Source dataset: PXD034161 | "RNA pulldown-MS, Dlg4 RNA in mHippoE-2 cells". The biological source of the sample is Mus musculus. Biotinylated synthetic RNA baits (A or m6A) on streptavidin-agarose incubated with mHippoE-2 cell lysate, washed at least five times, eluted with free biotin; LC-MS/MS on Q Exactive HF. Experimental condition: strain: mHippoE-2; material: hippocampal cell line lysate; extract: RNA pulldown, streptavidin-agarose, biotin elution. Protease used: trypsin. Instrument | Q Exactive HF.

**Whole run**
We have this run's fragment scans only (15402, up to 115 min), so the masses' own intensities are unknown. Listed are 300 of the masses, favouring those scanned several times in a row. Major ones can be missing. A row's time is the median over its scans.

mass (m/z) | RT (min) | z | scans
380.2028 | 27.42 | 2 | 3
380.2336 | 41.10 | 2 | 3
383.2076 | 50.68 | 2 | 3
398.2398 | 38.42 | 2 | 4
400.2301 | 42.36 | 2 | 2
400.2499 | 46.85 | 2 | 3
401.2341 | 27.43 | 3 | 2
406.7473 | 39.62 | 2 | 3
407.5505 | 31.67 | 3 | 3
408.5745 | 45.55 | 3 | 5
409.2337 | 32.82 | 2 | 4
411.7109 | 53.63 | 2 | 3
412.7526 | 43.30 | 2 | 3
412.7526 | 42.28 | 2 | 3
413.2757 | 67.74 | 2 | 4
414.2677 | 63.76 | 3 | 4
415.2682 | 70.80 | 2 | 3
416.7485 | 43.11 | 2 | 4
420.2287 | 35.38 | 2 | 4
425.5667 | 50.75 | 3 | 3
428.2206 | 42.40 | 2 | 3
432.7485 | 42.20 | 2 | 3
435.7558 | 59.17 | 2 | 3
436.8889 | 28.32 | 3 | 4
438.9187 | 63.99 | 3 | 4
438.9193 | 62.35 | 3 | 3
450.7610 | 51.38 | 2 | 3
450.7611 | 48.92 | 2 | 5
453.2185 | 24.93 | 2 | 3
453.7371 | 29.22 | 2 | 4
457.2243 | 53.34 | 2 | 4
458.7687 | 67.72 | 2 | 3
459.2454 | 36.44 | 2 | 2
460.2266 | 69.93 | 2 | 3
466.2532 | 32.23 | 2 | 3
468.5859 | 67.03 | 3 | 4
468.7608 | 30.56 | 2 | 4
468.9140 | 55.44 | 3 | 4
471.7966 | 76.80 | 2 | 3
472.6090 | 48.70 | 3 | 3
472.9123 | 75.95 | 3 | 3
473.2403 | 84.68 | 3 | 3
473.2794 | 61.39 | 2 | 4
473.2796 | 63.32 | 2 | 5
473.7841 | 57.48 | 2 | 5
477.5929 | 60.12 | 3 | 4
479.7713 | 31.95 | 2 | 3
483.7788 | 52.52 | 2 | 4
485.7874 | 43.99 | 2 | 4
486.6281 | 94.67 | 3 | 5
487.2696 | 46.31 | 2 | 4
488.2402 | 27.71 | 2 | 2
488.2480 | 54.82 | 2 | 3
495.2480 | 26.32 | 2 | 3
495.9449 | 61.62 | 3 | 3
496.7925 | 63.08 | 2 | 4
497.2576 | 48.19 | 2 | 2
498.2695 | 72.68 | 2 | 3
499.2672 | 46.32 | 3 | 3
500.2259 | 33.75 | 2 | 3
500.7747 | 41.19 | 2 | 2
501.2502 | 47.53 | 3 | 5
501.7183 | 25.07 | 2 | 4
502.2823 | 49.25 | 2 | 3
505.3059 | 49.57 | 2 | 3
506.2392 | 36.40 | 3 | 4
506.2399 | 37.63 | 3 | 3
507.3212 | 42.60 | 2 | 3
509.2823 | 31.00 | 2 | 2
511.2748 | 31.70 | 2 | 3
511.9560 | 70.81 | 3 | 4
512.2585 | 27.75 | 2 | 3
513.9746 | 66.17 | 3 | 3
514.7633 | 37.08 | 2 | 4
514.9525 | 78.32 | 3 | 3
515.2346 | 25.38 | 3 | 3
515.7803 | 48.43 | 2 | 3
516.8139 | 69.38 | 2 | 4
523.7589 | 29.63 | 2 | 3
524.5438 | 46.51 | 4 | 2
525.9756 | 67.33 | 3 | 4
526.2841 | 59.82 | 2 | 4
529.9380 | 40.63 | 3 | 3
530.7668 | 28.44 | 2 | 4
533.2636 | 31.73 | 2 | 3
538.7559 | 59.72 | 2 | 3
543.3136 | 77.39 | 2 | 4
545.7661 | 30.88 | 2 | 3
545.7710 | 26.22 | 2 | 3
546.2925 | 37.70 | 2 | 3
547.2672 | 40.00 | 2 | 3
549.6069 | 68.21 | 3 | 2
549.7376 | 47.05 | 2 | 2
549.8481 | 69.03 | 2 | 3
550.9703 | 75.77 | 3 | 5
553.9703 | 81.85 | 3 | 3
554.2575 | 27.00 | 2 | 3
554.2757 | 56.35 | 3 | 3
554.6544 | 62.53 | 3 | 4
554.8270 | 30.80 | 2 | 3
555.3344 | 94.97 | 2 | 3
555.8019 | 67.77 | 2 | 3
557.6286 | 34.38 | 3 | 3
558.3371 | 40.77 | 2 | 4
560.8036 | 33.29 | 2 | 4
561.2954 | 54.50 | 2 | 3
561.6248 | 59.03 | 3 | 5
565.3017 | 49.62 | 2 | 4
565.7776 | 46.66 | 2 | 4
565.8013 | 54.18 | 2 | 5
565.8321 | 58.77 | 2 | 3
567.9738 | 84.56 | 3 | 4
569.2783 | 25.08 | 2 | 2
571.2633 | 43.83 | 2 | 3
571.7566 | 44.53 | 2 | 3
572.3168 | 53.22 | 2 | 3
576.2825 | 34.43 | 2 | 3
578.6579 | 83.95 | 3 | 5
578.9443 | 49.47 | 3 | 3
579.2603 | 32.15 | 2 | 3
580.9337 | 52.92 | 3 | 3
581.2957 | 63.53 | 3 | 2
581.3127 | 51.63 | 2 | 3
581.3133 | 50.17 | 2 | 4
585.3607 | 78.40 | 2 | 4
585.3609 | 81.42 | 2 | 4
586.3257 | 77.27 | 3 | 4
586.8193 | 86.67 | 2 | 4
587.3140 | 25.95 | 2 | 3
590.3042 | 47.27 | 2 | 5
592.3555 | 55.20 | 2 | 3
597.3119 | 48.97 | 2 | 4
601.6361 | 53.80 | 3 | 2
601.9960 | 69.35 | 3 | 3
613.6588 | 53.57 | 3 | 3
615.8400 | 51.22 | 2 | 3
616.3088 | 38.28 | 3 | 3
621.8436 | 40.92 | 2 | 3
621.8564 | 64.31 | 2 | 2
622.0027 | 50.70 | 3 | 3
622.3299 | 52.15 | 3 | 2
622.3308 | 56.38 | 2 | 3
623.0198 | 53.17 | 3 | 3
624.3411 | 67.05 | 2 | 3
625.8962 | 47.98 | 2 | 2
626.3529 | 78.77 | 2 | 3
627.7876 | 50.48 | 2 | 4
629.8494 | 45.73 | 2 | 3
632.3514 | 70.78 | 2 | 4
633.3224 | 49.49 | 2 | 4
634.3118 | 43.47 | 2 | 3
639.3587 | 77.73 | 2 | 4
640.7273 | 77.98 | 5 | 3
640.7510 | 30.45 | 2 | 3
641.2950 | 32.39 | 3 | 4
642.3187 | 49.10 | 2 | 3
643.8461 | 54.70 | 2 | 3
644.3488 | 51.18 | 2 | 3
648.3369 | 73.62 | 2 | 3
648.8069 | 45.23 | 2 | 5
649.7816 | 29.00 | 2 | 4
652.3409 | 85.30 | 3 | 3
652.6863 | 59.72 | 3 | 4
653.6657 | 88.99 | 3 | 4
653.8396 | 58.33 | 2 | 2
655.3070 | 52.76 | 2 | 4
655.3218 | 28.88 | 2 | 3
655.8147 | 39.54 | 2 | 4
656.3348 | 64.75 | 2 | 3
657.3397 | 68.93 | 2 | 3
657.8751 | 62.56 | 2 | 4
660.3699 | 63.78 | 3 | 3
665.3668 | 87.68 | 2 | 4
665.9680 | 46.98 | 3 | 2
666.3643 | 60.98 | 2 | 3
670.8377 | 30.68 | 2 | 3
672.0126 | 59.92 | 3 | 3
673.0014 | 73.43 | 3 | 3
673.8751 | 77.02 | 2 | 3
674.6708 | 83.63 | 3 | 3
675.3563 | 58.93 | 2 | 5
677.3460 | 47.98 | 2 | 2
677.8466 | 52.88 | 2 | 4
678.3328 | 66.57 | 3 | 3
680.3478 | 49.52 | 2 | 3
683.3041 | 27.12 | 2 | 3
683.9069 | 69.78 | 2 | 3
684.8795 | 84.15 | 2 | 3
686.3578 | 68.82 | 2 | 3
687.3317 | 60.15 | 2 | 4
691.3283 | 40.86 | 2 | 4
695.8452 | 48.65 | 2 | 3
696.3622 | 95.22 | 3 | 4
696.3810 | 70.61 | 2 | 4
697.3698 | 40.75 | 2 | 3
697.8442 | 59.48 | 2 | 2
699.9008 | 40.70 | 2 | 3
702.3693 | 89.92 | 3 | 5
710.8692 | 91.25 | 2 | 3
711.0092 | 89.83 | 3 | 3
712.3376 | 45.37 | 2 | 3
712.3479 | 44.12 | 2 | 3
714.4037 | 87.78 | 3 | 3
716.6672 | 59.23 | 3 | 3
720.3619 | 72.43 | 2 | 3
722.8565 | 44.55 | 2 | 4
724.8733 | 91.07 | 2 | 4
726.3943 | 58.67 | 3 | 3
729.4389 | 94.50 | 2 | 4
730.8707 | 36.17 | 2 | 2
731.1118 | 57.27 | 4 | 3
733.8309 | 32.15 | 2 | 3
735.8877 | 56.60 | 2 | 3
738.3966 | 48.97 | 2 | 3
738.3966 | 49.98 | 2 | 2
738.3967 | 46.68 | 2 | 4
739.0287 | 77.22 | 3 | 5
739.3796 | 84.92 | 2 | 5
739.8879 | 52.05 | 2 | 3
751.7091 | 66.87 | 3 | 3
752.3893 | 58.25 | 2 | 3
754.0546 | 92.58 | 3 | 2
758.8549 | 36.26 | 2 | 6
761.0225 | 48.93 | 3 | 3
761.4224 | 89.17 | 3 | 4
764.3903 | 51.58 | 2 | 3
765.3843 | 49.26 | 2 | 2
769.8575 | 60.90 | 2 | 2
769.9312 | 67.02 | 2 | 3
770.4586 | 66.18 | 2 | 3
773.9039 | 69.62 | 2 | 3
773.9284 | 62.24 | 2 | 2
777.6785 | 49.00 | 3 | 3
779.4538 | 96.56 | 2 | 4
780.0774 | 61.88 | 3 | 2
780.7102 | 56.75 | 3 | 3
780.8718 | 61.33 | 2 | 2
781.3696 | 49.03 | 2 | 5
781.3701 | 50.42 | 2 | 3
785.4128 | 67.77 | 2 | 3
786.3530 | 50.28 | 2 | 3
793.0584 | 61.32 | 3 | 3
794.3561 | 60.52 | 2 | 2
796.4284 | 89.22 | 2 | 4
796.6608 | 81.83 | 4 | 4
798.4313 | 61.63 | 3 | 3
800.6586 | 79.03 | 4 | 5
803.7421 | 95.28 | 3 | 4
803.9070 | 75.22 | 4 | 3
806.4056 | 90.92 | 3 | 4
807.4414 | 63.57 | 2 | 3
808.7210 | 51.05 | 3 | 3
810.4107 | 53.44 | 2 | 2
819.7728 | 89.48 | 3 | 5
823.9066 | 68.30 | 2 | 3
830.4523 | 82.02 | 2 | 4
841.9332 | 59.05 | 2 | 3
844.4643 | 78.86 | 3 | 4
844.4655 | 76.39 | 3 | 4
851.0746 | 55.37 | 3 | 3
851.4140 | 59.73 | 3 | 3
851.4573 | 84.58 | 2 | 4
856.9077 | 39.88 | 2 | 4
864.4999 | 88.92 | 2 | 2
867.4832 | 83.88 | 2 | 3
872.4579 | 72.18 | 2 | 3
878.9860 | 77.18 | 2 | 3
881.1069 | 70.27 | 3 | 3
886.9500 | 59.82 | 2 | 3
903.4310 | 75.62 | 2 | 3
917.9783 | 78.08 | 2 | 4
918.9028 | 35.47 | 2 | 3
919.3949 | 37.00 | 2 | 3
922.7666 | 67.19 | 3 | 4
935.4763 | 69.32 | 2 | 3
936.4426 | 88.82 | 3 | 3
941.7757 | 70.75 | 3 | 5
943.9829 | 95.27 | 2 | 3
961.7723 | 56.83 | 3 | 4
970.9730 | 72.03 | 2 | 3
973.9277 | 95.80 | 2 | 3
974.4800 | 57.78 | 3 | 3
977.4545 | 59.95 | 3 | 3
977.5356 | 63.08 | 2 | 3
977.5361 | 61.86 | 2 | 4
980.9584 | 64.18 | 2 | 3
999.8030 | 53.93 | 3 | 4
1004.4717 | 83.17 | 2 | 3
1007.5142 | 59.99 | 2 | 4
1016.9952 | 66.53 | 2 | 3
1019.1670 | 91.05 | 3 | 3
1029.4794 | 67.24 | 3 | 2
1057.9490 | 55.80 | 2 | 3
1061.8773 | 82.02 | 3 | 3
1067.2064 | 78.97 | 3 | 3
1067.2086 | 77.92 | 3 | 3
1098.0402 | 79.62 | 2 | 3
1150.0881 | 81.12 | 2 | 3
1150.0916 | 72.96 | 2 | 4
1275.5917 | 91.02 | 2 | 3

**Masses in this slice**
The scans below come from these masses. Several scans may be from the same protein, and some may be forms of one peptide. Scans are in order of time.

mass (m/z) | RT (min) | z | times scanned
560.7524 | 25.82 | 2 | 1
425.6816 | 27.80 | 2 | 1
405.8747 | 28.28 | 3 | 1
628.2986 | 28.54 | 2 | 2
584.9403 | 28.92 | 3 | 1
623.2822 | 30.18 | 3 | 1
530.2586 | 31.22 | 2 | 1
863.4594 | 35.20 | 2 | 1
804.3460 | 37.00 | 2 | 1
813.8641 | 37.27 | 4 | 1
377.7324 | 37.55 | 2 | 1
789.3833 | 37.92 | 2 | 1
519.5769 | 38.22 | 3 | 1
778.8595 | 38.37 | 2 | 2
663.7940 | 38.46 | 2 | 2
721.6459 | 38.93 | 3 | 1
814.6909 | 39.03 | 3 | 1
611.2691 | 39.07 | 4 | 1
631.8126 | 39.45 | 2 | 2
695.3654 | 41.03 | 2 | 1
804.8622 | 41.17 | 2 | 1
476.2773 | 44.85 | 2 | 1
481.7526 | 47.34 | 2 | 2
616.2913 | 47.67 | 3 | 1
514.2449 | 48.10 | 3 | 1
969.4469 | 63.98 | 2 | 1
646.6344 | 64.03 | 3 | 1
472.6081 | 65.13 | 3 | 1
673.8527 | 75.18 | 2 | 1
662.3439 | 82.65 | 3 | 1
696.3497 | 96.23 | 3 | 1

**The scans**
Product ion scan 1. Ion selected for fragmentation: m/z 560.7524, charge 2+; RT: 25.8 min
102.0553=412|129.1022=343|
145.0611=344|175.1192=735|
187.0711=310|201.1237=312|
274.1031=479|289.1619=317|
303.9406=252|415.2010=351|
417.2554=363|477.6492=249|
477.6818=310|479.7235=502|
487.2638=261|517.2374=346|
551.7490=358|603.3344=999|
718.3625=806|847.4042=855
Peaks accounted for: imm E (102.0553); b2 (145.0611); y1 (175.1192); int. GE (187.0711); b3 (274.1031); y2 (289.1619); y6-H2O(2+) (415.2010); y3 (417.2554); y7-H2O(2+) (479.7235); y8(2+) (517.2374); precursor-H2O(2+) (551.7490); y4 (603.3344); y5 (718.3625); y6 (847.4042)
Leading candidate: SGEEDWKNR, confident
From: Supervillin (Svil, Q8K4L3)

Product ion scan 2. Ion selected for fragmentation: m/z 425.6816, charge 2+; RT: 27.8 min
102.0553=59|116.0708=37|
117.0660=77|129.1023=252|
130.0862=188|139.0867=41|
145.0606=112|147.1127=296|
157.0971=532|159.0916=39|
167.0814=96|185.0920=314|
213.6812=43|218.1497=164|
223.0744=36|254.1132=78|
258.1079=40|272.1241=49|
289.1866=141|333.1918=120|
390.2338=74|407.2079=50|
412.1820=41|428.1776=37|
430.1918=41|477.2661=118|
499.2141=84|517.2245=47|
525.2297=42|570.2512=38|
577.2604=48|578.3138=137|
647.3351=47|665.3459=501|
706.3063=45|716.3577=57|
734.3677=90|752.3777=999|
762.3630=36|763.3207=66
Against scan 1, this peptide measures about 270.14 Da lighter. Recurring here: scan 1's b2. Moved by the same mass: scan 1's y3 to 147.1127 (y1 here), y4 to 333.1918 (y2 here), y6 to 577.2604 (y4 here).
Peaks accounted for: imm E (102.0553); a2 (117.0660); y1-H2O (129.1023); y1-NH3 (130.0862); b2 (145.0606); y1 (147.1127); imm W (159.0916); y2 (333.1918); y4 (577.2604); y5 (706.3063); y6 (763.3207)
Leading candidate: SGEEDWK, confident
From: Supervillin (Svil, Q8K4L3)

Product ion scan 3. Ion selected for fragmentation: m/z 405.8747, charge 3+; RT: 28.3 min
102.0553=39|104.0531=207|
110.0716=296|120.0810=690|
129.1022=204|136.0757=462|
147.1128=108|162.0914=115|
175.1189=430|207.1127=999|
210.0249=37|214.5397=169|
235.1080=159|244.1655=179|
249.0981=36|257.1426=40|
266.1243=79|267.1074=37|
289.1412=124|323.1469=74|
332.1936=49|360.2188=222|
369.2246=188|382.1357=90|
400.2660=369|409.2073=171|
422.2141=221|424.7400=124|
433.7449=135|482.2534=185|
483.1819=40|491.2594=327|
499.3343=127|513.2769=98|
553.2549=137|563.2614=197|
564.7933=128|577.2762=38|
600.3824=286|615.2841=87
Peaks accounted for: imm E (102.0553); imm H (110.0716); imm F (120.0810); y1 (175.1189); a2 (207.1127); b2 (235.1080); int. EH-H2O (249.0981); int. EH (267.1074); y6-H2O(2+) (360.2188); y6(2+) (369.2246); int. DEH (382.1357); y3 (400.2660); y7-H2O(2+) (424.7400); y7(2+) (433.7449); y8-H2O(2+) (482.2534); int. DEHT (483.1819); y8(2+) (491.2594); y4 (499.3343); y9(2+) (564.7933); y5 (600.3824)
Leading candidate: SFDEHTVPKR, confident
From: Supervillin (Svil, Q8K4L3)

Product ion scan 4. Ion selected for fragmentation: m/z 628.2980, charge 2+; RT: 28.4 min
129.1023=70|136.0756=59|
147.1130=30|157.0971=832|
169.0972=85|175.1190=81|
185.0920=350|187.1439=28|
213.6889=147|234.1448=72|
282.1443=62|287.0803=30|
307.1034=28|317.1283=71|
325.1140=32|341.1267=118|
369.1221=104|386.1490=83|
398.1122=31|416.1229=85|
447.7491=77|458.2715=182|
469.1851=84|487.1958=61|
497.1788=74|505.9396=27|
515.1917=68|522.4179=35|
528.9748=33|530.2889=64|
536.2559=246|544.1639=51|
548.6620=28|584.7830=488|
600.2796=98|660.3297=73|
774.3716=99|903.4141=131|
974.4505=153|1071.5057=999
Peaks accounted for: a2 (157.0971); int. PA (169.0972); y1 (175.1190); b2 (185.0920); b3 (282.1443); y4 (458.2715); y10(2+) (536.2559); y11(2+) (584.7830); y6 (660.3297); y7 (774.3716); y8 (903.4141); y9 (974.4505); y10 (1071.5057)
Leading candidate: SPPAENSDSPVR, confident
From: Supervillin (Svil, Q8K4L3)

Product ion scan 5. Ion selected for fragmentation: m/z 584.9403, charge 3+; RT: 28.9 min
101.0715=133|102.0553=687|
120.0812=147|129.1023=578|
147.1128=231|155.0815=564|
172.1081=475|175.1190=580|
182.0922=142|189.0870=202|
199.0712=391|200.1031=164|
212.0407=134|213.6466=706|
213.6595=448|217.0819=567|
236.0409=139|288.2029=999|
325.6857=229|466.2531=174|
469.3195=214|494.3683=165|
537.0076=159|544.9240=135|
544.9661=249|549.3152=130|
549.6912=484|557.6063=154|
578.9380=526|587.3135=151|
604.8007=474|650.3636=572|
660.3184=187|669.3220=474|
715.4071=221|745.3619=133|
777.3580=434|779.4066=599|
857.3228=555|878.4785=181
Peaks accounted for: a1 (101.0715); imm E (102.0553); y1-H2O (129.1023); y1 (147.1128); a2 (172.1081); b2-H2O (182.0922); b2 (200.1031); y5(2+) (325.6857); y4 (549.3152); precursor-H2O(3+) (578.9380); y10(2+) (604.8007); y5 (650.3636); y11-H2O(2+) (660.3184); y11(2+) (669.3220); y6-CH4SO (715.4071); y13-CH4SO(2+) (745.3619); y13(2+) (777.3580); y6 (779.4066); b8-H2O (857.3228); y7 (878.4785)
Leading candidate: QASEENTDVETVM[Oxidation]RK, confident
From: Supervillin (Svil, Q8K4L3)

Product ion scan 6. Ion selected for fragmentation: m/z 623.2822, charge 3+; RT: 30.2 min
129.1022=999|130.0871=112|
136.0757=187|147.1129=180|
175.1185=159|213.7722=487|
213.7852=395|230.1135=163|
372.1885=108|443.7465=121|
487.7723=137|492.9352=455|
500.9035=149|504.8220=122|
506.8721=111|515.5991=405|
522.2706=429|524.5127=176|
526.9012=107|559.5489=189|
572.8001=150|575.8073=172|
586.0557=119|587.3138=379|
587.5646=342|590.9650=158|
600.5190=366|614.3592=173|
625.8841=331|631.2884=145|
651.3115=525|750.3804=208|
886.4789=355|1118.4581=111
Peaks accounted for: y1 (175.1185); b3 (372.1885); y4 (522.2706); y5-CH4SO (587.3138); y5 (651.3115); y6 (750.3804); b10 (1118.4581)
Leading candidate: DKQASEENTDVETVM[Oxidation]R, probable
From: Supervillin (Svil, Q8K4L3)

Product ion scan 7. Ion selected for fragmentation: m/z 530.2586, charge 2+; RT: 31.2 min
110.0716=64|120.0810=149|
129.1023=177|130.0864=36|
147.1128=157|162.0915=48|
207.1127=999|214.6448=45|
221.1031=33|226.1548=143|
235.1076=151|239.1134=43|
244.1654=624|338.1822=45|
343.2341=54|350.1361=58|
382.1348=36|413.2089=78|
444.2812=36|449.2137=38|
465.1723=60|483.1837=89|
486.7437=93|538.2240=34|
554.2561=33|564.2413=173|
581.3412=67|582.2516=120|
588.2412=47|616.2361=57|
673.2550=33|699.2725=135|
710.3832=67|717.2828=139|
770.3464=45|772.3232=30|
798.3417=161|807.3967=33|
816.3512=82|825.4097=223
Relative to scan 3, the neutral mass is about 156.10 Da lighter. Shared peaks include that scan's b2. Moved by the same mass, divided by the ion's charge: that scan's y3 to 244.1654 (y2 here), y4 to 343.2341 (y3 here), y5 to 444.2812 (y4 here), y8(2+) to 413.2089 (y7(2+) here), y9(2+) to 486.7437 (y8(2+) here).
Peaks accounted for: imm H (110.0716); imm F (120.0810); y1-H2O (129.1023); y1-NH3 (130.0864); y1 (147.1128); a2 (207.1127); int. HT-H2O (221.1031); y2-H2O (226.1548); b2 (235.1076); int. HT (239.1134); y2 (244.1654); int. HTV (338.1822); y3 (343.2341); b3 (350.1361); int. DEH (382.1348); y7(2+) (413.2089); y4 (444.2812); int. DEHT (483.1837); y8(2+) (486.7437); y5 (581.3412); a5 (588.2412); b5 (616.2361); b6-H2O (699.2725); y6 (710.3832); b6 (717.2828); b7-H2O (798.3417); y7-H2O (807.3967); b7 (816.3512); y7 (825.4097)
Leading candidate: SFDEHTVPK, confident
From: Supervillin (Svil, Q8K4L3)

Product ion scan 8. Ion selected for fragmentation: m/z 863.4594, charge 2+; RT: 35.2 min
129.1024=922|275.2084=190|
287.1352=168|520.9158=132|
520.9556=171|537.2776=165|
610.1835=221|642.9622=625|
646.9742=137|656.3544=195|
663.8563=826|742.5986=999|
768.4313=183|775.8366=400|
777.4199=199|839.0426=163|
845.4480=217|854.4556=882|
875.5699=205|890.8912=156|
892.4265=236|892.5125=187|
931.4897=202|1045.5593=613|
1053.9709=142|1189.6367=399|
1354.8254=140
Peaks accounted for: y1-H2O (129.1024); y2 (275.2084); b4 (287.1352); b6 (537.2776); y11(2+) (663.8563); y14(2+) (777.4199); precursor-H2O(2+) (854.4556); y10 (1189.6367)
Leading candidate: ATGGLHTQEVEQSLKK, probable
From: Supervillin (Svil, Q8K4L3)

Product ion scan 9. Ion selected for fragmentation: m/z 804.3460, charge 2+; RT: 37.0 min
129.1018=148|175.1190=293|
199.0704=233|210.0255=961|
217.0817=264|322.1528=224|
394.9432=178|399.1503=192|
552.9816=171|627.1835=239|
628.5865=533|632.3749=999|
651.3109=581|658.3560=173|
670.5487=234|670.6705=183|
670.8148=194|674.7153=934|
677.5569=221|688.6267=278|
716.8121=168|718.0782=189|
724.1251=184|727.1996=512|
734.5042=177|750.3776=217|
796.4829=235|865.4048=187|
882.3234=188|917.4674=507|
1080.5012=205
Against scan 6, the neutral mass is about 260.15 Da lighter. Shared peaks include scan 6's y1, y5 and y6.
Peaks accounted for: y1 (175.1190); y2 (322.1528); b4 (399.1503); y5 (651.3109); y6 (750.3776); y7 (865.4048); y9 (1080.5012)
Leading candidate: [Gln->pyro-Glu]-QASEENTDVETVM[Oxidation]R, confident
From: Supervillin (Svil, Q8K4L3)

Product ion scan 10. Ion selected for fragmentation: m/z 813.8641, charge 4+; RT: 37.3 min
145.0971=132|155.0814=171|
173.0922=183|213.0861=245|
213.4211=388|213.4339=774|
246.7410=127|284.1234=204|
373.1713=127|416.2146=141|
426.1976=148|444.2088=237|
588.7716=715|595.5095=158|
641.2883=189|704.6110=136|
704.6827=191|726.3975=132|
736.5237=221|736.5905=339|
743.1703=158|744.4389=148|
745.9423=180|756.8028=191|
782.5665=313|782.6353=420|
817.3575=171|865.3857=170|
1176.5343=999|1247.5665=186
Peaks accounted for: a2 (145.0971); b2-H2O (155.0814); b2 (173.0922); int. PD (213.0861); b3-H2O (284.1234); b4 (373.1713); a5 (416.2146); b5-H2O (426.1976); b5 (444.2088); y11(2+) (588.7716); y8 (865.3857); y11 (1176.5343); b13 (1247.5665)
Leading candidate: ATEAAPQPHEASGEAEATEQAPDVSEQADTSK, possible
From: Cell cycle and apoptosis regulator protein 2 (Ccar2, Q8VDP4), if the peptide is right

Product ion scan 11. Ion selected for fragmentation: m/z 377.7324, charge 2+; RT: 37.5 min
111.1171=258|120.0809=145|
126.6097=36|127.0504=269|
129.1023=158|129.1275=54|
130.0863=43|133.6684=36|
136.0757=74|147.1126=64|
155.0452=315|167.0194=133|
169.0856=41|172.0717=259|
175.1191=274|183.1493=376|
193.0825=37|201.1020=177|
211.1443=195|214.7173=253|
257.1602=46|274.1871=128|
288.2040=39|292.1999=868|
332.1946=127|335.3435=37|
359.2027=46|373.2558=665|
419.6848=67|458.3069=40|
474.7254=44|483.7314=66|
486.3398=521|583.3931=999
Peaks accounted for: b2-NH3 (155.0452); b2 (172.0717); y1 (175.1191); int. PL-CO (183.1493); int. PL (211.1443); y2-NH3 (257.1602); y2 (274.1871); y5(2+) (292.1999); y3 (373.2558); y4 (486.3398); y5 (583.3931)
Leading candidate: GNPLVVR, confident
From: Leucine-rich repeat-containing protein 58 (Lrrc58, Q3UGP9)

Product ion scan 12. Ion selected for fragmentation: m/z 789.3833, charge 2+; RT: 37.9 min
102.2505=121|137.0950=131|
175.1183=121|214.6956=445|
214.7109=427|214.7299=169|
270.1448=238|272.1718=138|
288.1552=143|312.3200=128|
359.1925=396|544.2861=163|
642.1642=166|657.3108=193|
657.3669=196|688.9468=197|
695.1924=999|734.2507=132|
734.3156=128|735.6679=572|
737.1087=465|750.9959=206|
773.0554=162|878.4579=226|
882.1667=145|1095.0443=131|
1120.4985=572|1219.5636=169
Peaks accounted for: y1 (175.1183); b3-H2O (270.1448); y2 (272.1718); b3 (288.1552); b4 (359.1925); y5 (544.2861); y6 (657.3669); y10 (1120.4985); y11 (1219.5636)
Leading candidate: STVAVNM[Oxidation]SDLGSQPR, confident
From: Inositol 1,4,5-trisphosphate-gated calcium channel ITPR3 (Itpr3, P70227)

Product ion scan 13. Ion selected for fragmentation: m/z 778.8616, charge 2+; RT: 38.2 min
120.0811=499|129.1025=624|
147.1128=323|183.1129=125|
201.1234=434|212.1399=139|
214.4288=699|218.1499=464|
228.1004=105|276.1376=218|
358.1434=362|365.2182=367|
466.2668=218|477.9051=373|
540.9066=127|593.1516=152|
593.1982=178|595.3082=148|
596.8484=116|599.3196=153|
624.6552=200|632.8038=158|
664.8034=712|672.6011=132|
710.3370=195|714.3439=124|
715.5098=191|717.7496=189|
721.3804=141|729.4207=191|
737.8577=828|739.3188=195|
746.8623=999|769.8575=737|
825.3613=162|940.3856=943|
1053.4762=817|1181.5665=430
Peaks accounted for: imm F (120.0811); y1-H2O (129.1025); y1 (147.1128); a2 (201.1234); y2 (218.1499); int. M[Oxidation]K (276.1376); b3-H2O (358.1434); y3 (365.2182); y4 (466.2668); y5 (595.3082); b5-H2O (599.3196); y11-CH4SO(2+) (632.8038); y11(2+) (664.8034); y6 (710.3370); y12(2+) (714.3439); precursor-CH4SO(2+) (746.8623); precursor-H2O(2+) (769.8575); y7 (825.3613); y8 (940.3856); y9 (1053.4762); y10 (1181.5665)
Leading candidate: EVM[Oxidation]KLDDDETFAK, confident
From: Supervillin (Svil, Q8K4L3)

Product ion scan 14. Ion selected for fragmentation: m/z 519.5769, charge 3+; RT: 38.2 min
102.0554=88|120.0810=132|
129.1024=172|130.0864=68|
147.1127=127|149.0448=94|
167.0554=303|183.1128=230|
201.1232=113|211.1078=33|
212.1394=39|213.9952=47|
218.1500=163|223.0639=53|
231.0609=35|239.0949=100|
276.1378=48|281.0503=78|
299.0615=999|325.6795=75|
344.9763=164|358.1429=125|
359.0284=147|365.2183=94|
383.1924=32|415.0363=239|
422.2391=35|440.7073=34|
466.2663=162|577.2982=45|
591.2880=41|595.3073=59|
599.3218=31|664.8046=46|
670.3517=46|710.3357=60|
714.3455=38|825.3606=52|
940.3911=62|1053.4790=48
The same neutral mass as scan 13, in a different charge state and at about the same time. The peaks in common include that scan's y4, y5, y6, y7, y8, y9, y11(2+) and y12(2+).
Peaks accounted for: a1 (102.0554); imm F (120.0810); y1-H2O (129.1024); y1-NH3 (130.0864); y1 (147.1127); y3(2+) (183.1128); a2 (201.1232); b2-H2O (211.1078); y2 (218.1500); b3-H2O (358.1429); y3 (365.2183); y4 (466.2663); y5-H2O (577.2982); y10(2+) (591.2880); y5 (595.3073); b5-H2O (599.3218); y11(2+) (664.8046); y6 (710.3357); y12(2+) (714.3455); y7 (825.3606); y8 (940.3911); y9 (1053.4790)
Leading candidate: EVM[Oxidation]KLDDDETFAK, confident
From: Supervillin (Svil, Q8K4L3)

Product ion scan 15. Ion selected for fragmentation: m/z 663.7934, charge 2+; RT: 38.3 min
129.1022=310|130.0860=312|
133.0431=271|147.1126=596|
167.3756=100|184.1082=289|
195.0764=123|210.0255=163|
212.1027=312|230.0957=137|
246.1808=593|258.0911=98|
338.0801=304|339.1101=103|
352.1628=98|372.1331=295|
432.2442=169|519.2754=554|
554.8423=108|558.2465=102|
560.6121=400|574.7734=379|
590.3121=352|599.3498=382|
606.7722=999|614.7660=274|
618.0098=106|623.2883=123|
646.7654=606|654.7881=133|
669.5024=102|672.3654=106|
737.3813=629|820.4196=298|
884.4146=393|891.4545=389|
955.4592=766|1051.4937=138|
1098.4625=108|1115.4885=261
Peaks accounted for: y1-H2O (129.1022); y1-NH3 (130.0860); imm C(cam) (133.0431); y1 (147.1126); a2 (184.1082); b2-NH3 (195.0764); b2 (212.1027); int. PC[Carbamidomethyl]-CO (230.0957); y2 (246.1808); int. PC[Carbamidomethyl] (258.0911); b3 (372.1331); y4 (432.2442); y5 (519.2754); y10(2+) (558.2465); y11-CH4SO(2+) (574.7734); y6 (590.3121); y11(2+) (606.7722); precursor-H2O(2+) (654.7881); y7 (737.3813); y8-CH4SO (820.4196); y8 (884.4146); y9-CH4SO (891.4545); y9 (955.4592); y10-NH3 (1098.4625); y10 (1115.4885)
Leading candidate: NPC[Carbamidomethyl]AM[Oxidation]FASGEVK, confident
From: Supervillin (Svil, Q8K4L3)

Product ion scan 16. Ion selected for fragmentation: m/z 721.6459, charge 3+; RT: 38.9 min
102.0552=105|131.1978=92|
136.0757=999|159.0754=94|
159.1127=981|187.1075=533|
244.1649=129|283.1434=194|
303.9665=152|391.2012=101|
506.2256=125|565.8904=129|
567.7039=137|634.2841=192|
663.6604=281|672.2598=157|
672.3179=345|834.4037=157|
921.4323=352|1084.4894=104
Peaks accounted for: imm E (102.0552); imm Y (136.0757); int. AS (159.0754); a2 (159.1127); b2 (187.1075); y2 (244.1649); y3 (391.2012); y4 (506.2256); y5 (634.2841); y7 (834.4037); y8 (921.4323); y9 (1084.4894)
Leading candidate: SVASNQSEM[Oxidation]EYSSLQDM[Oxidation]PK, probable
From: Cell cycle and apoptosis regulator protein 2 (Ccar2, Q8VDP4)

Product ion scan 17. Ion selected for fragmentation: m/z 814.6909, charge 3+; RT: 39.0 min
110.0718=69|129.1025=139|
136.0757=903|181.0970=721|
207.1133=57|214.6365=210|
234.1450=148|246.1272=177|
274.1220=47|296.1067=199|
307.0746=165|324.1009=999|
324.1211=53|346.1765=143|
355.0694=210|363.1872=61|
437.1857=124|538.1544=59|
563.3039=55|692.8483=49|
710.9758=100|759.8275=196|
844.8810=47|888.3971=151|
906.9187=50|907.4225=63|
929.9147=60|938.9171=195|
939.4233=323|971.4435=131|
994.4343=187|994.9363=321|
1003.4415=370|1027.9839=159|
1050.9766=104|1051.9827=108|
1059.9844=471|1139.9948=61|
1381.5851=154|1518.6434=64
Peaks accounted for: imm H (110.0718); y1-H2O (129.1025); imm Y (136.0757); y2 (234.1450); int. C[Carbamidomethyl]I-CO (246.1272); int. C[Carbamidomethyl]I (274.1220); a2 (296.1067); b2 (324.1009); y3 (363.1872); b3 (437.1857); y5 (563.3039); y14(2+) (759.8275); y16(2+) (844.8810); y17(2+) (888.3971); y18-CH4SO(2+) (906.9187); y18-CH4SO(2+)+i (907.4225); y18-H2O(2+) (929.9147); y18(2+) (938.9171); y18(2+)+i (939.4233); y19-CH4SO(2+) (971.4435); y19-H2O(2+) (994.4343); y19-NH3(2+) (994.9363); y19(2+) (1003.4415); y20-CH4SO(2+) (1027.9839); y20-H2O(2+) (1050.9766); y20(2+) (1059.9844); y21(2+) (1139.9948); y13 (1381.5851); y14 (1518.6434)
Leading candidate: YC[Carbamidomethyl]IETSGIHSSGSM[Oxidation]DTHSLESK, confident
From: Supervillin (Svil, Q8K4L3)

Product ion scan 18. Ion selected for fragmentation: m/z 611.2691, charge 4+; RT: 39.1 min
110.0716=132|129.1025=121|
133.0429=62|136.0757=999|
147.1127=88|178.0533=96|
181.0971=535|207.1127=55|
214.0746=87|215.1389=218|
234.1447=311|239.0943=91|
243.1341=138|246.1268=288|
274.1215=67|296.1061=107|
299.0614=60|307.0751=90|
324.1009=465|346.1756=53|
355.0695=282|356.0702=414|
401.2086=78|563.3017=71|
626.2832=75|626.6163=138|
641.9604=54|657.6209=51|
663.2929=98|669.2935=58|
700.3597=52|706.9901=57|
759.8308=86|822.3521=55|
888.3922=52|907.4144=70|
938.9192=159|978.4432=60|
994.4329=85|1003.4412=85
Same neutral mass as scan 17, at another charge and at about the same time. Recurring here: scan 17's b2, y2, y5, y14(2+), y17(2+), y18(2+) and y19(2+).
Peaks accounted for: imm H (110.0716); y1-H2O (129.1025); imm C(cam) (133.0429); imm Y (136.0757); y1 (147.1127); int. IE-CO (215.1389); y2 (234.1447); int. IE (243.1341); int. C[Carbamidomethyl]I-CO (246.1268); int. C[Carbamidomethyl]I (274.1215); a2 (296.1061); b2 (324.1009); y7(2+) (401.2086); y5 (563.3017); y18(3+) (626.2832); y18(3+)+i (626.6163); y19(3+) (669.2935); y6 (700.3597); y20(3+) (706.9901); y14(2+) (759.8308); y17(2+) (888.3922); y18(2+) (938.9192); y19-H2O(2+) (994.4329); y19(2+) (1003.4412)
Leading candidate: YC[Carbamidomethyl]IETSGIHSSGSM[Oxidation]DTHSLESK, probable
From: Supervillin (Svil, Q8K4L3)

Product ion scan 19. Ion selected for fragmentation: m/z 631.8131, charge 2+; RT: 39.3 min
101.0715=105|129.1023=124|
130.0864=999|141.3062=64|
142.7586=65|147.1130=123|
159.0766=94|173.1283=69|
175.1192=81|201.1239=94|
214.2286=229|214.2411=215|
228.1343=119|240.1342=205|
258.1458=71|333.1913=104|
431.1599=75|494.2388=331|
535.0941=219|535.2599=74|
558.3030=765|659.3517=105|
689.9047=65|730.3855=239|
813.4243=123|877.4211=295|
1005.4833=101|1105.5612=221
Peaks accounted for: imm Q (101.0715); y1-H2O (129.1023); y1-NH3 (130.0864); y1 (147.1130); b2 (159.0766); int. VQ (228.1343); b3-H2O (240.1342); b3 (258.1458); y2 (333.1913); y9-H2O(2+) (494.2388); y5 (558.3030); y6 (659.3517); y7 (730.3855); y8-CH4SO (813.4243); y8 (877.4211); y9 (1005.4833)
Leading candidate: ASVQM[Oxidation]ATPGAWK, confident
From: Supervillin (Svil, Q8K4L3)

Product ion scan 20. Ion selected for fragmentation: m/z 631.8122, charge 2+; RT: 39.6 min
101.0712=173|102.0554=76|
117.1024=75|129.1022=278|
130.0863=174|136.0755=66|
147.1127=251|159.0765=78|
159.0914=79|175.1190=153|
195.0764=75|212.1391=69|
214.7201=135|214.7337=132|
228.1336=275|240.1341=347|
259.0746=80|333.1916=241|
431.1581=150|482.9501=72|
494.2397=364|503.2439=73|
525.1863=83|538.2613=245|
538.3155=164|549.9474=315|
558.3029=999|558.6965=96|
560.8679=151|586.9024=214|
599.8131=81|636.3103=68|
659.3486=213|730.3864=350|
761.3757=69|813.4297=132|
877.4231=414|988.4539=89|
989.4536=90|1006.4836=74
Same precursor as scan 19 and at about the same time. The peaks in common include that scan's b2, y1, y2, y5, y6, y7 and y8.
Peaks accounted for: imm Q (101.0712); y1-H2O (129.1022); y1-NH3 (130.0863); y1 (147.1127); b2 (159.0765); imm W (159.0914); int. VQ (228.1336); b3-H2O (240.1341); y2 (333.1916); y9-H2O(2+) (494.2397); y9(2+) (503.2439); y5 (558.3029); precursor-CH4SO(2+) (599.8131); y6 (659.3486); y7 (730.3864); y8-CH4SO (813.4297); y8 (877.4231); y9-NH3 (988.4539); y9-NH3+i (989.4536)
Leading candidate: ASVQM[Oxidation]ATPGAWK, confident
From: Supervillin (Svil, Q8K4L3)

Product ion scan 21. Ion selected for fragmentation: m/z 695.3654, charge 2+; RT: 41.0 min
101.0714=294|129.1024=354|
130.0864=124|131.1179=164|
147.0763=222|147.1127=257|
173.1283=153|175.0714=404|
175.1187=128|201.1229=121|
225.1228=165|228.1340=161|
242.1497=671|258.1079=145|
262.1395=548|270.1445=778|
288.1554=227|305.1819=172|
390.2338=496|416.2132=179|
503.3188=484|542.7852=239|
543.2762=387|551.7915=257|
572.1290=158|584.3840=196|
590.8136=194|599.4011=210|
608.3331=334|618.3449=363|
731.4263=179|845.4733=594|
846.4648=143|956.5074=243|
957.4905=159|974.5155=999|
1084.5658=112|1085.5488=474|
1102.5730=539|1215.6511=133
Peaks accounted for: imm Q (101.0714); y1-H2O (129.1024); y1-NH3 (130.0864); a2 (147.0763); y1 (147.1127); int. SL-CO (173.1283); b2 (175.0714); int. SL (201.1229); int. NL (228.1340); int. LQ (242.1497); int. QE (258.1079); y2 (262.1395); b3-H2O (270.1445); b3 (288.1554); y3 (390.2338); b4 (416.2132); y4 (503.3188); y9-H2O(2+) (542.7852); y9-NH3(2+) (543.2762); y9(2+) (551.7915); y10(2+) (608.3331); y5 (618.3449); y6 (731.4263); y7 (845.4733); y8-H2O (956.5074); y8-NH3 (957.4905); y8 (974.5155); y9-H2O (1084.5658); y9-NH3 (1085.5488); y9 (1102.5730); y10 (1215.6511)
Leading candidate: SSLQENLDLKDK, confident
From: Supervillin (Svil, Q8K4L3)

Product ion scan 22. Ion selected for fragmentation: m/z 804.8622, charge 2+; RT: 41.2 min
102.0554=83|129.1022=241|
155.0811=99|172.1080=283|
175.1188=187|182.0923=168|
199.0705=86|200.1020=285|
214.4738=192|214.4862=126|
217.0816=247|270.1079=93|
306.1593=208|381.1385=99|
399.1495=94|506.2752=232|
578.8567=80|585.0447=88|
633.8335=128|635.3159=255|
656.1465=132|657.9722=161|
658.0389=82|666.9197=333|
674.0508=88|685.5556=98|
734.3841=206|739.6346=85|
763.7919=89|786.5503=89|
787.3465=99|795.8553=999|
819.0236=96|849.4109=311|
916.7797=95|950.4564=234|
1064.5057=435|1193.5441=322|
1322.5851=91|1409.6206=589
Compared with scan 5, the neutral mass is about 144.09 Da lighter. The peaks in common include that scan's b2. Shifted by that mass: scan 5's y5 to 506.2752 (y4 here), y6 to 635.3159 (y5 here), y7 to 734.3841 (y6 here).
Peaks accounted for: imm E (102.0554); a2 (172.1080); y1 (175.1188); b2-H2O (182.0923); int. SE-H2O (199.0705); b2 (200.1020); int. SE (217.0816); b3-NH3 (270.1079); y2 (306.1593); b4-NH3 (399.1495); y4 (506.2752); y5 (635.3159); y6 (734.3841); precursor-H2O(2+) (795.8553); y7 (849.4109); y8 (950.4564); y9 (1064.5057); y10 (1193.5441); y11 (1322.5851); y12 (1409.6206)
Leading candidate: QASEENTDVETVMR, confident
From: Supervillin (Svil, Q8K4L3)

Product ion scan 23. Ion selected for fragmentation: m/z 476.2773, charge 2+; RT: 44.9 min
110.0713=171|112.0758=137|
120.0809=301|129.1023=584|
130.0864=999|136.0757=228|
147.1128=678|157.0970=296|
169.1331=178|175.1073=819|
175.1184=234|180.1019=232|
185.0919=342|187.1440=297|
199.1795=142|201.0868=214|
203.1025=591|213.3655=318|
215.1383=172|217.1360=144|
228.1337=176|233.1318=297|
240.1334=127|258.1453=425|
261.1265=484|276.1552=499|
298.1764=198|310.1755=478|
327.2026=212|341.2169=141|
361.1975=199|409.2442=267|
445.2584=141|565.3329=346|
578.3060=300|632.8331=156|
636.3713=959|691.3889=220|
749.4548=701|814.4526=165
Peaks accounted for: y1-H2O (129.1023); y1-NH3 (130.0864); imm Y (136.0757); y1 (147.1128); a2 (187.1440); b2 (215.1383); b3-H2O (298.1764); y2 (310.1755); int. LNV (327.2026); y3 (409.2442); y5 (636.3713)
Leading candidate: TITLNVYK, probable
From: Protein CLEC16A (Clec16a, Q80U30)

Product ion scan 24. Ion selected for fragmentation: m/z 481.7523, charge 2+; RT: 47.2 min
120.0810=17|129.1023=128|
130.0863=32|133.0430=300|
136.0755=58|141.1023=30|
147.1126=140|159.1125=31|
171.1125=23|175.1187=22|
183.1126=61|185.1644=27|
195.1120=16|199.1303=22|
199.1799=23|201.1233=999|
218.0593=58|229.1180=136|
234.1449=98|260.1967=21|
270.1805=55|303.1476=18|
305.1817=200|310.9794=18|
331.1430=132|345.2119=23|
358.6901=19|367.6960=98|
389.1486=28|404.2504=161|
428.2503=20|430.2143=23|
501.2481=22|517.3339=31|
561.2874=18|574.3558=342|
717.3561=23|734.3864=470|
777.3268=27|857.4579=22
Peaks accounted for: none made
Leading candidate: none found

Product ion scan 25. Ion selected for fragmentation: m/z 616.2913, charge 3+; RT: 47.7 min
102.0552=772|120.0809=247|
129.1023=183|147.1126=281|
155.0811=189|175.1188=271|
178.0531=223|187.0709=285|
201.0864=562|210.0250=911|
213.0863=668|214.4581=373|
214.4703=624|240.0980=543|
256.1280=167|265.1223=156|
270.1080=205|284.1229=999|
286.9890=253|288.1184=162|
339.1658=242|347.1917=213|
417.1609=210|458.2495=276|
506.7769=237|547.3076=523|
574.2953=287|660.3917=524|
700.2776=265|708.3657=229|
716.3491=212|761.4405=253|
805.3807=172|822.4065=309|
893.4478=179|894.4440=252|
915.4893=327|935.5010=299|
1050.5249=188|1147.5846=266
Peaks accounted for: a1 (102.0552); y1-H2O (129.1023); y1 (147.1126); b3-H2O (270.1080); int. EPG (284.1229); b3 (288.1184); y3 (347.1917); b4 (417.1609); y5 (547.3076); y11(2+) (574.2953); y6 (660.3917); b7 (700.2776); y7 (761.4405); y9 (935.5010); y10 (1050.5249); y11 (1147.5846)
Leading candidate: ESAEPGEPDSSTLSLAEK, confident
From: Supervillin (Svil, Q8K4L3)

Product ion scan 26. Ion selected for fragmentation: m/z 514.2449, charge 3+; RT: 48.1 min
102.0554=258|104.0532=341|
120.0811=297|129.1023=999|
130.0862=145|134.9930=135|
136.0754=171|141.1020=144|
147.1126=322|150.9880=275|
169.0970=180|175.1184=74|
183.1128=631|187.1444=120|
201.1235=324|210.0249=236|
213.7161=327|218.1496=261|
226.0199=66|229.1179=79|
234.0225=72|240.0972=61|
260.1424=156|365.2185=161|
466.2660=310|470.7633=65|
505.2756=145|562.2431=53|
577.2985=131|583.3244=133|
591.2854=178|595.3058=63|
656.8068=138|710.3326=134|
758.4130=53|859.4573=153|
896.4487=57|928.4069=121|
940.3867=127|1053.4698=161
Relative to scan 13, this peptide measures about 16.00 Da lighter. Shared peaks include that scan's y1, y2, y3, y4, y5, y6, y8 and y9. Shifted by that mass, divided by the ion's charge: scan 13's y11(2+) to 656.8068.
Peaks accounted for: a1 (102.0554); imm M (104.0532); imm F (120.0811); y1-H2O (129.1023); y1-NH3 (130.0862); y1 (147.1126); y3(2+) (183.1128); a2 (201.1235); y2 (218.1496); b2 (229.1179); int. MK (260.1424); y3 (365.2185); y4 (466.2660); y5-H2O (577.2985); b5-H2O (583.3244); y10(2+) (591.2854); y5 (595.3058); y11(2+) (656.8068); y6 (710.3326); b8-H2O (928.4069); y8 (940.3867); y9 (1053.4698)
Leading candidate: EVMKLDDDETFAK, confident
From: Supervillin (Svil, Q8K4L3)

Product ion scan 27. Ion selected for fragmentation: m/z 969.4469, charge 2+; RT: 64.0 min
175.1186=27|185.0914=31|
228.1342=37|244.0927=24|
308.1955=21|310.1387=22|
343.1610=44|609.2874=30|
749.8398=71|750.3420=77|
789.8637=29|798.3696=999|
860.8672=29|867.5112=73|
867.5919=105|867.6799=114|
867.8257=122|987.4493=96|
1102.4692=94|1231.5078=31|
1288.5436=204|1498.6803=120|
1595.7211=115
Peaks accounted for: y1 (175.1186); b2 (228.1342); int. QD (244.0927); int. PPL (308.1955); int. DPP (310.1387); b3 (343.1610); int. PPLGED (609.2874); y14(2+) (749.8398); y14(2+)+i (750.3420); y15-NH3(2+) (789.8637); y15(2+) (798.3696); y9 (987.4493); y10 (1102.4692); y11 (1231.5078); y12 (1288.5436); y14 (1498.6803); y15 (1595.7211)
Leading candidate: VQDPPLGEDGSSAFFSER, probable
From: Supervillin (Svil, Q8K4L3)

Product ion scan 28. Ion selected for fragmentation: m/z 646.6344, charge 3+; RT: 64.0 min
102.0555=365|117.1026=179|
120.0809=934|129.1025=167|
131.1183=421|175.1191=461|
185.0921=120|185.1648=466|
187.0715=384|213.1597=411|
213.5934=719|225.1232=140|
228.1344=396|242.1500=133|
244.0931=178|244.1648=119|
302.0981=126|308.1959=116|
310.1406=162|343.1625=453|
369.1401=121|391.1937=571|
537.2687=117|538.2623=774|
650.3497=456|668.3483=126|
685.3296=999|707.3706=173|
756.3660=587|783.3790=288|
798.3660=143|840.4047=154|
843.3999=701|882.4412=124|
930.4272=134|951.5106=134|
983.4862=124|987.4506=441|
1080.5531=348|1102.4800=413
The same neutral mass as scan 27, in a different charge state and at about the same time. Recurring here: that scan's b2, b3, y1, y9, y10 and y15(2+).
Peaks accounted for: imm E (102.0555); imm F (120.0809); y1 (175.1191); int. GE (187.0715); b2 (228.1344); int. QD (244.0931); int. GED (302.0981); int. PPL (308.1959); int. DPP (310.1406); b3 (343.1625); y3 (391.1937); b5 (537.2687); y4 (538.2623); b6 (650.3497); y5 (685.3296); b7 (707.3706); y6 (756.3660); y15(2+) (798.3660); y7 (843.3999); y8 (930.4272); y9 (987.4506); y10 (1102.4800)
Leading candidate: VQDPPLGEDGSSAFFSER, confident
From: Supervillin (Svil, Q8K4L3)

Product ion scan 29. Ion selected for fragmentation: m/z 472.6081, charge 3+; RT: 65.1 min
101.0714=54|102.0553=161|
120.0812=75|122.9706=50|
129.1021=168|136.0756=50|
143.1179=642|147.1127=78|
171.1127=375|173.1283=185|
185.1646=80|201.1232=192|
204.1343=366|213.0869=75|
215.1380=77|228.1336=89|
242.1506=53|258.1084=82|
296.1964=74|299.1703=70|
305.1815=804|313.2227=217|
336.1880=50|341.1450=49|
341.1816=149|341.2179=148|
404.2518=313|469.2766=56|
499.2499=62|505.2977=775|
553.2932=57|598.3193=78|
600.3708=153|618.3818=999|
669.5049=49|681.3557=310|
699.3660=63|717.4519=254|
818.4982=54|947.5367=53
Peaks accounted for: imm Q (101.0714); imm E (102.0553); y1-H2O (129.1021); a2 (143.1179); y1 (147.1127); b2 (171.1127); int. TV-CO (173.1283); int. TV (201.1232); y2 (204.1343); int. LT (215.1380); b3 (228.1336); int. IQ (242.1506); int. QE (258.1084); int. GIQ (299.1703); y3 (305.1815); a4 (313.2227); b4 (341.2179); y4 (404.2518); b5 (469.2766); y5 (505.2977); b6 (598.3193); y6-H2O (600.3708); y6 (618.3818); b7-H2O (681.3557); b7 (699.3660); y7 (717.4519); y8 (818.4982); y9 (947.5367)
Leading candidate: VAGIQETVLTVTGK, confident
From: Supervillin (Svil, Q8K4L3)

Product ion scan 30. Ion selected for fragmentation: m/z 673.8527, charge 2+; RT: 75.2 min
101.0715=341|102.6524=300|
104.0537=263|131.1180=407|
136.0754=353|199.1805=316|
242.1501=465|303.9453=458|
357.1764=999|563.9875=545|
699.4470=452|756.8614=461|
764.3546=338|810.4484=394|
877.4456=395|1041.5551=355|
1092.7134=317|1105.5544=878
Peaks accounted for: imm Q (101.0715); imm M (104.0537); b2 (242.1501); b3 (357.1764); y6 (764.3546); y7 (877.4456); y9-CH4SO (1041.5551); y9 (1105.5544)
Leading candidate: LQDIIM[Oxidation]ALEER, probable
From: Inositol 1,4,5-trisphosphate-gated calcium channel ITPR3 (Itpr3, P70227)

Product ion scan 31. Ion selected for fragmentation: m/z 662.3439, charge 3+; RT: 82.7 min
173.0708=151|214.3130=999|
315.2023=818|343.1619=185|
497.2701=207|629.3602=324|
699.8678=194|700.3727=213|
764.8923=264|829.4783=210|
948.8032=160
Peaks accounted for: none made
Leading candidate: unassigned

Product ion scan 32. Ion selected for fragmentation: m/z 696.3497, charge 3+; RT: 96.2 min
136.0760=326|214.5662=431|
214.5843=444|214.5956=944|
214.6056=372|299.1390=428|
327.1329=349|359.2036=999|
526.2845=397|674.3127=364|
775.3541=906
Peaks accounted for: imm Y (136.0760); a2 (299.1390); b2 (327.1329); y3 (359.2036); int. PTVLD (526.2845); b5 (674.3127); y7 (775.3541)
Leading candidate: YYISFPTVLDITAEDPSR, possible
From: Histone acetyltransferase type B catalytic subunit (Hat1, Q8BY71), if the peptide is right

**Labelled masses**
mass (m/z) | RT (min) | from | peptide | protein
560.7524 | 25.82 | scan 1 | SGEEDWKNR | Svil
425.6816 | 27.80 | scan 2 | SGEEDWK | Svil
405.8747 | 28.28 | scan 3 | SFDEHTVPKR | Svil
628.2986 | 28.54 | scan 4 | SPPAENSDSPVR | Svil
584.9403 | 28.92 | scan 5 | QASEENTDVETVM[Oxidation]RK | Svil
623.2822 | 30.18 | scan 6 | DKQASEENTDVETVM[Oxidation]R | Svil
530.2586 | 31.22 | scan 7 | SFDEHTVPK | Svil
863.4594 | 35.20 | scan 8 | ATGGLHTQEVEQSLKK | Svil
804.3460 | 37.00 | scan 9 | [Gln->pyro-Glu]-QASEENTDVETVM[Oxidation]R | Svil
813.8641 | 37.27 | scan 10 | ATEAAPQPHEASGEAEATEQAPDVSEQADTSK (uncertain) | Ccar2, if the peptide is right
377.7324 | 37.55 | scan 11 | GNPLVVR | Lrrc58
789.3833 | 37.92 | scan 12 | STVAVNM[Oxidation]SDLGSQPR | Itpr3
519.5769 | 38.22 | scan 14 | EVM[Oxidation]KLDDDETFAK | Svil
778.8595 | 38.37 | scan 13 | EVM[Oxidation]KLDDDETFAK | Svil
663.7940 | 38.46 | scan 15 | NPC[Carbamidomethyl]AM[Oxidation]FASGEVK | Svil
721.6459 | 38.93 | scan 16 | SVASNQSEM[Oxidation]EYSSLQDM[Oxidation]PK | Ccar2
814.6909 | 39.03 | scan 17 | YC[Carbamidomethyl]IETSGIHSSGSM[Oxidation]DTHSLESK | Svil
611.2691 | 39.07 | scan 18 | YC[Carbamidomethyl]IETSGIHSSGSM[Oxidation]DTHSLESK | Svil
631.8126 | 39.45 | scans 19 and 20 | ASVQM[Oxidation]ATPGAWK | Svil
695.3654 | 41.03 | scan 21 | SSLQENLDLKDK | Svil
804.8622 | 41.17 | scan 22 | QASEENTDVETVMR | Svil
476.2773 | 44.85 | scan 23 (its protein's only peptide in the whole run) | TITLNVYK | Clec16a (rests on one peptide)
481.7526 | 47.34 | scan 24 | unassigned | -
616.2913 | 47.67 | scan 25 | ESAEPGEPDSSTLSLAEK | Svil
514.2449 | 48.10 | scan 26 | EVMKLDDDETFAK | Svil
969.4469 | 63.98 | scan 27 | VQDPPLGEDGSSAFFSER | Svil
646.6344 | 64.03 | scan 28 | VQDPPLGEDGSSAFFSER | Svil
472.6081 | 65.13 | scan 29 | VAGIQETVLTVTGK | Svil
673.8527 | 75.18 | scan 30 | LQDIIM[Oxidation]ALEER | Itpr3
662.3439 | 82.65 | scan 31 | unassigned | -
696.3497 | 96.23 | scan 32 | YYISFPTVLDITAEDPSR (uncertain) | Hat1, if the peptide is right

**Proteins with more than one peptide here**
- Scans 1, 2, 3, 4, 5, 6, 7, 8, 9, 13, 14, 15, 17, 18, 19, 20, 21, 22, 25, 26, 27, 28 and 29: 17 peptides of Supervillin (Svil, Q8K4L3). These scans cover residues 75-96, 200-217, 666-675, 760-777, 869-880, 983-1009, 1030-1041, 1056-1067, 1094-1102, 1112-1127, 1237-1250 and 1254-1266 of its 2170 residues.
- Scans 12 and 30: 2 peptides of Inositol 1,4,5-trisphosphate-gated calcium channel ITPR3 (Itpr3, P70227). These scans cover residues 1595-1605 and 1802-1816 of its 2670 residues.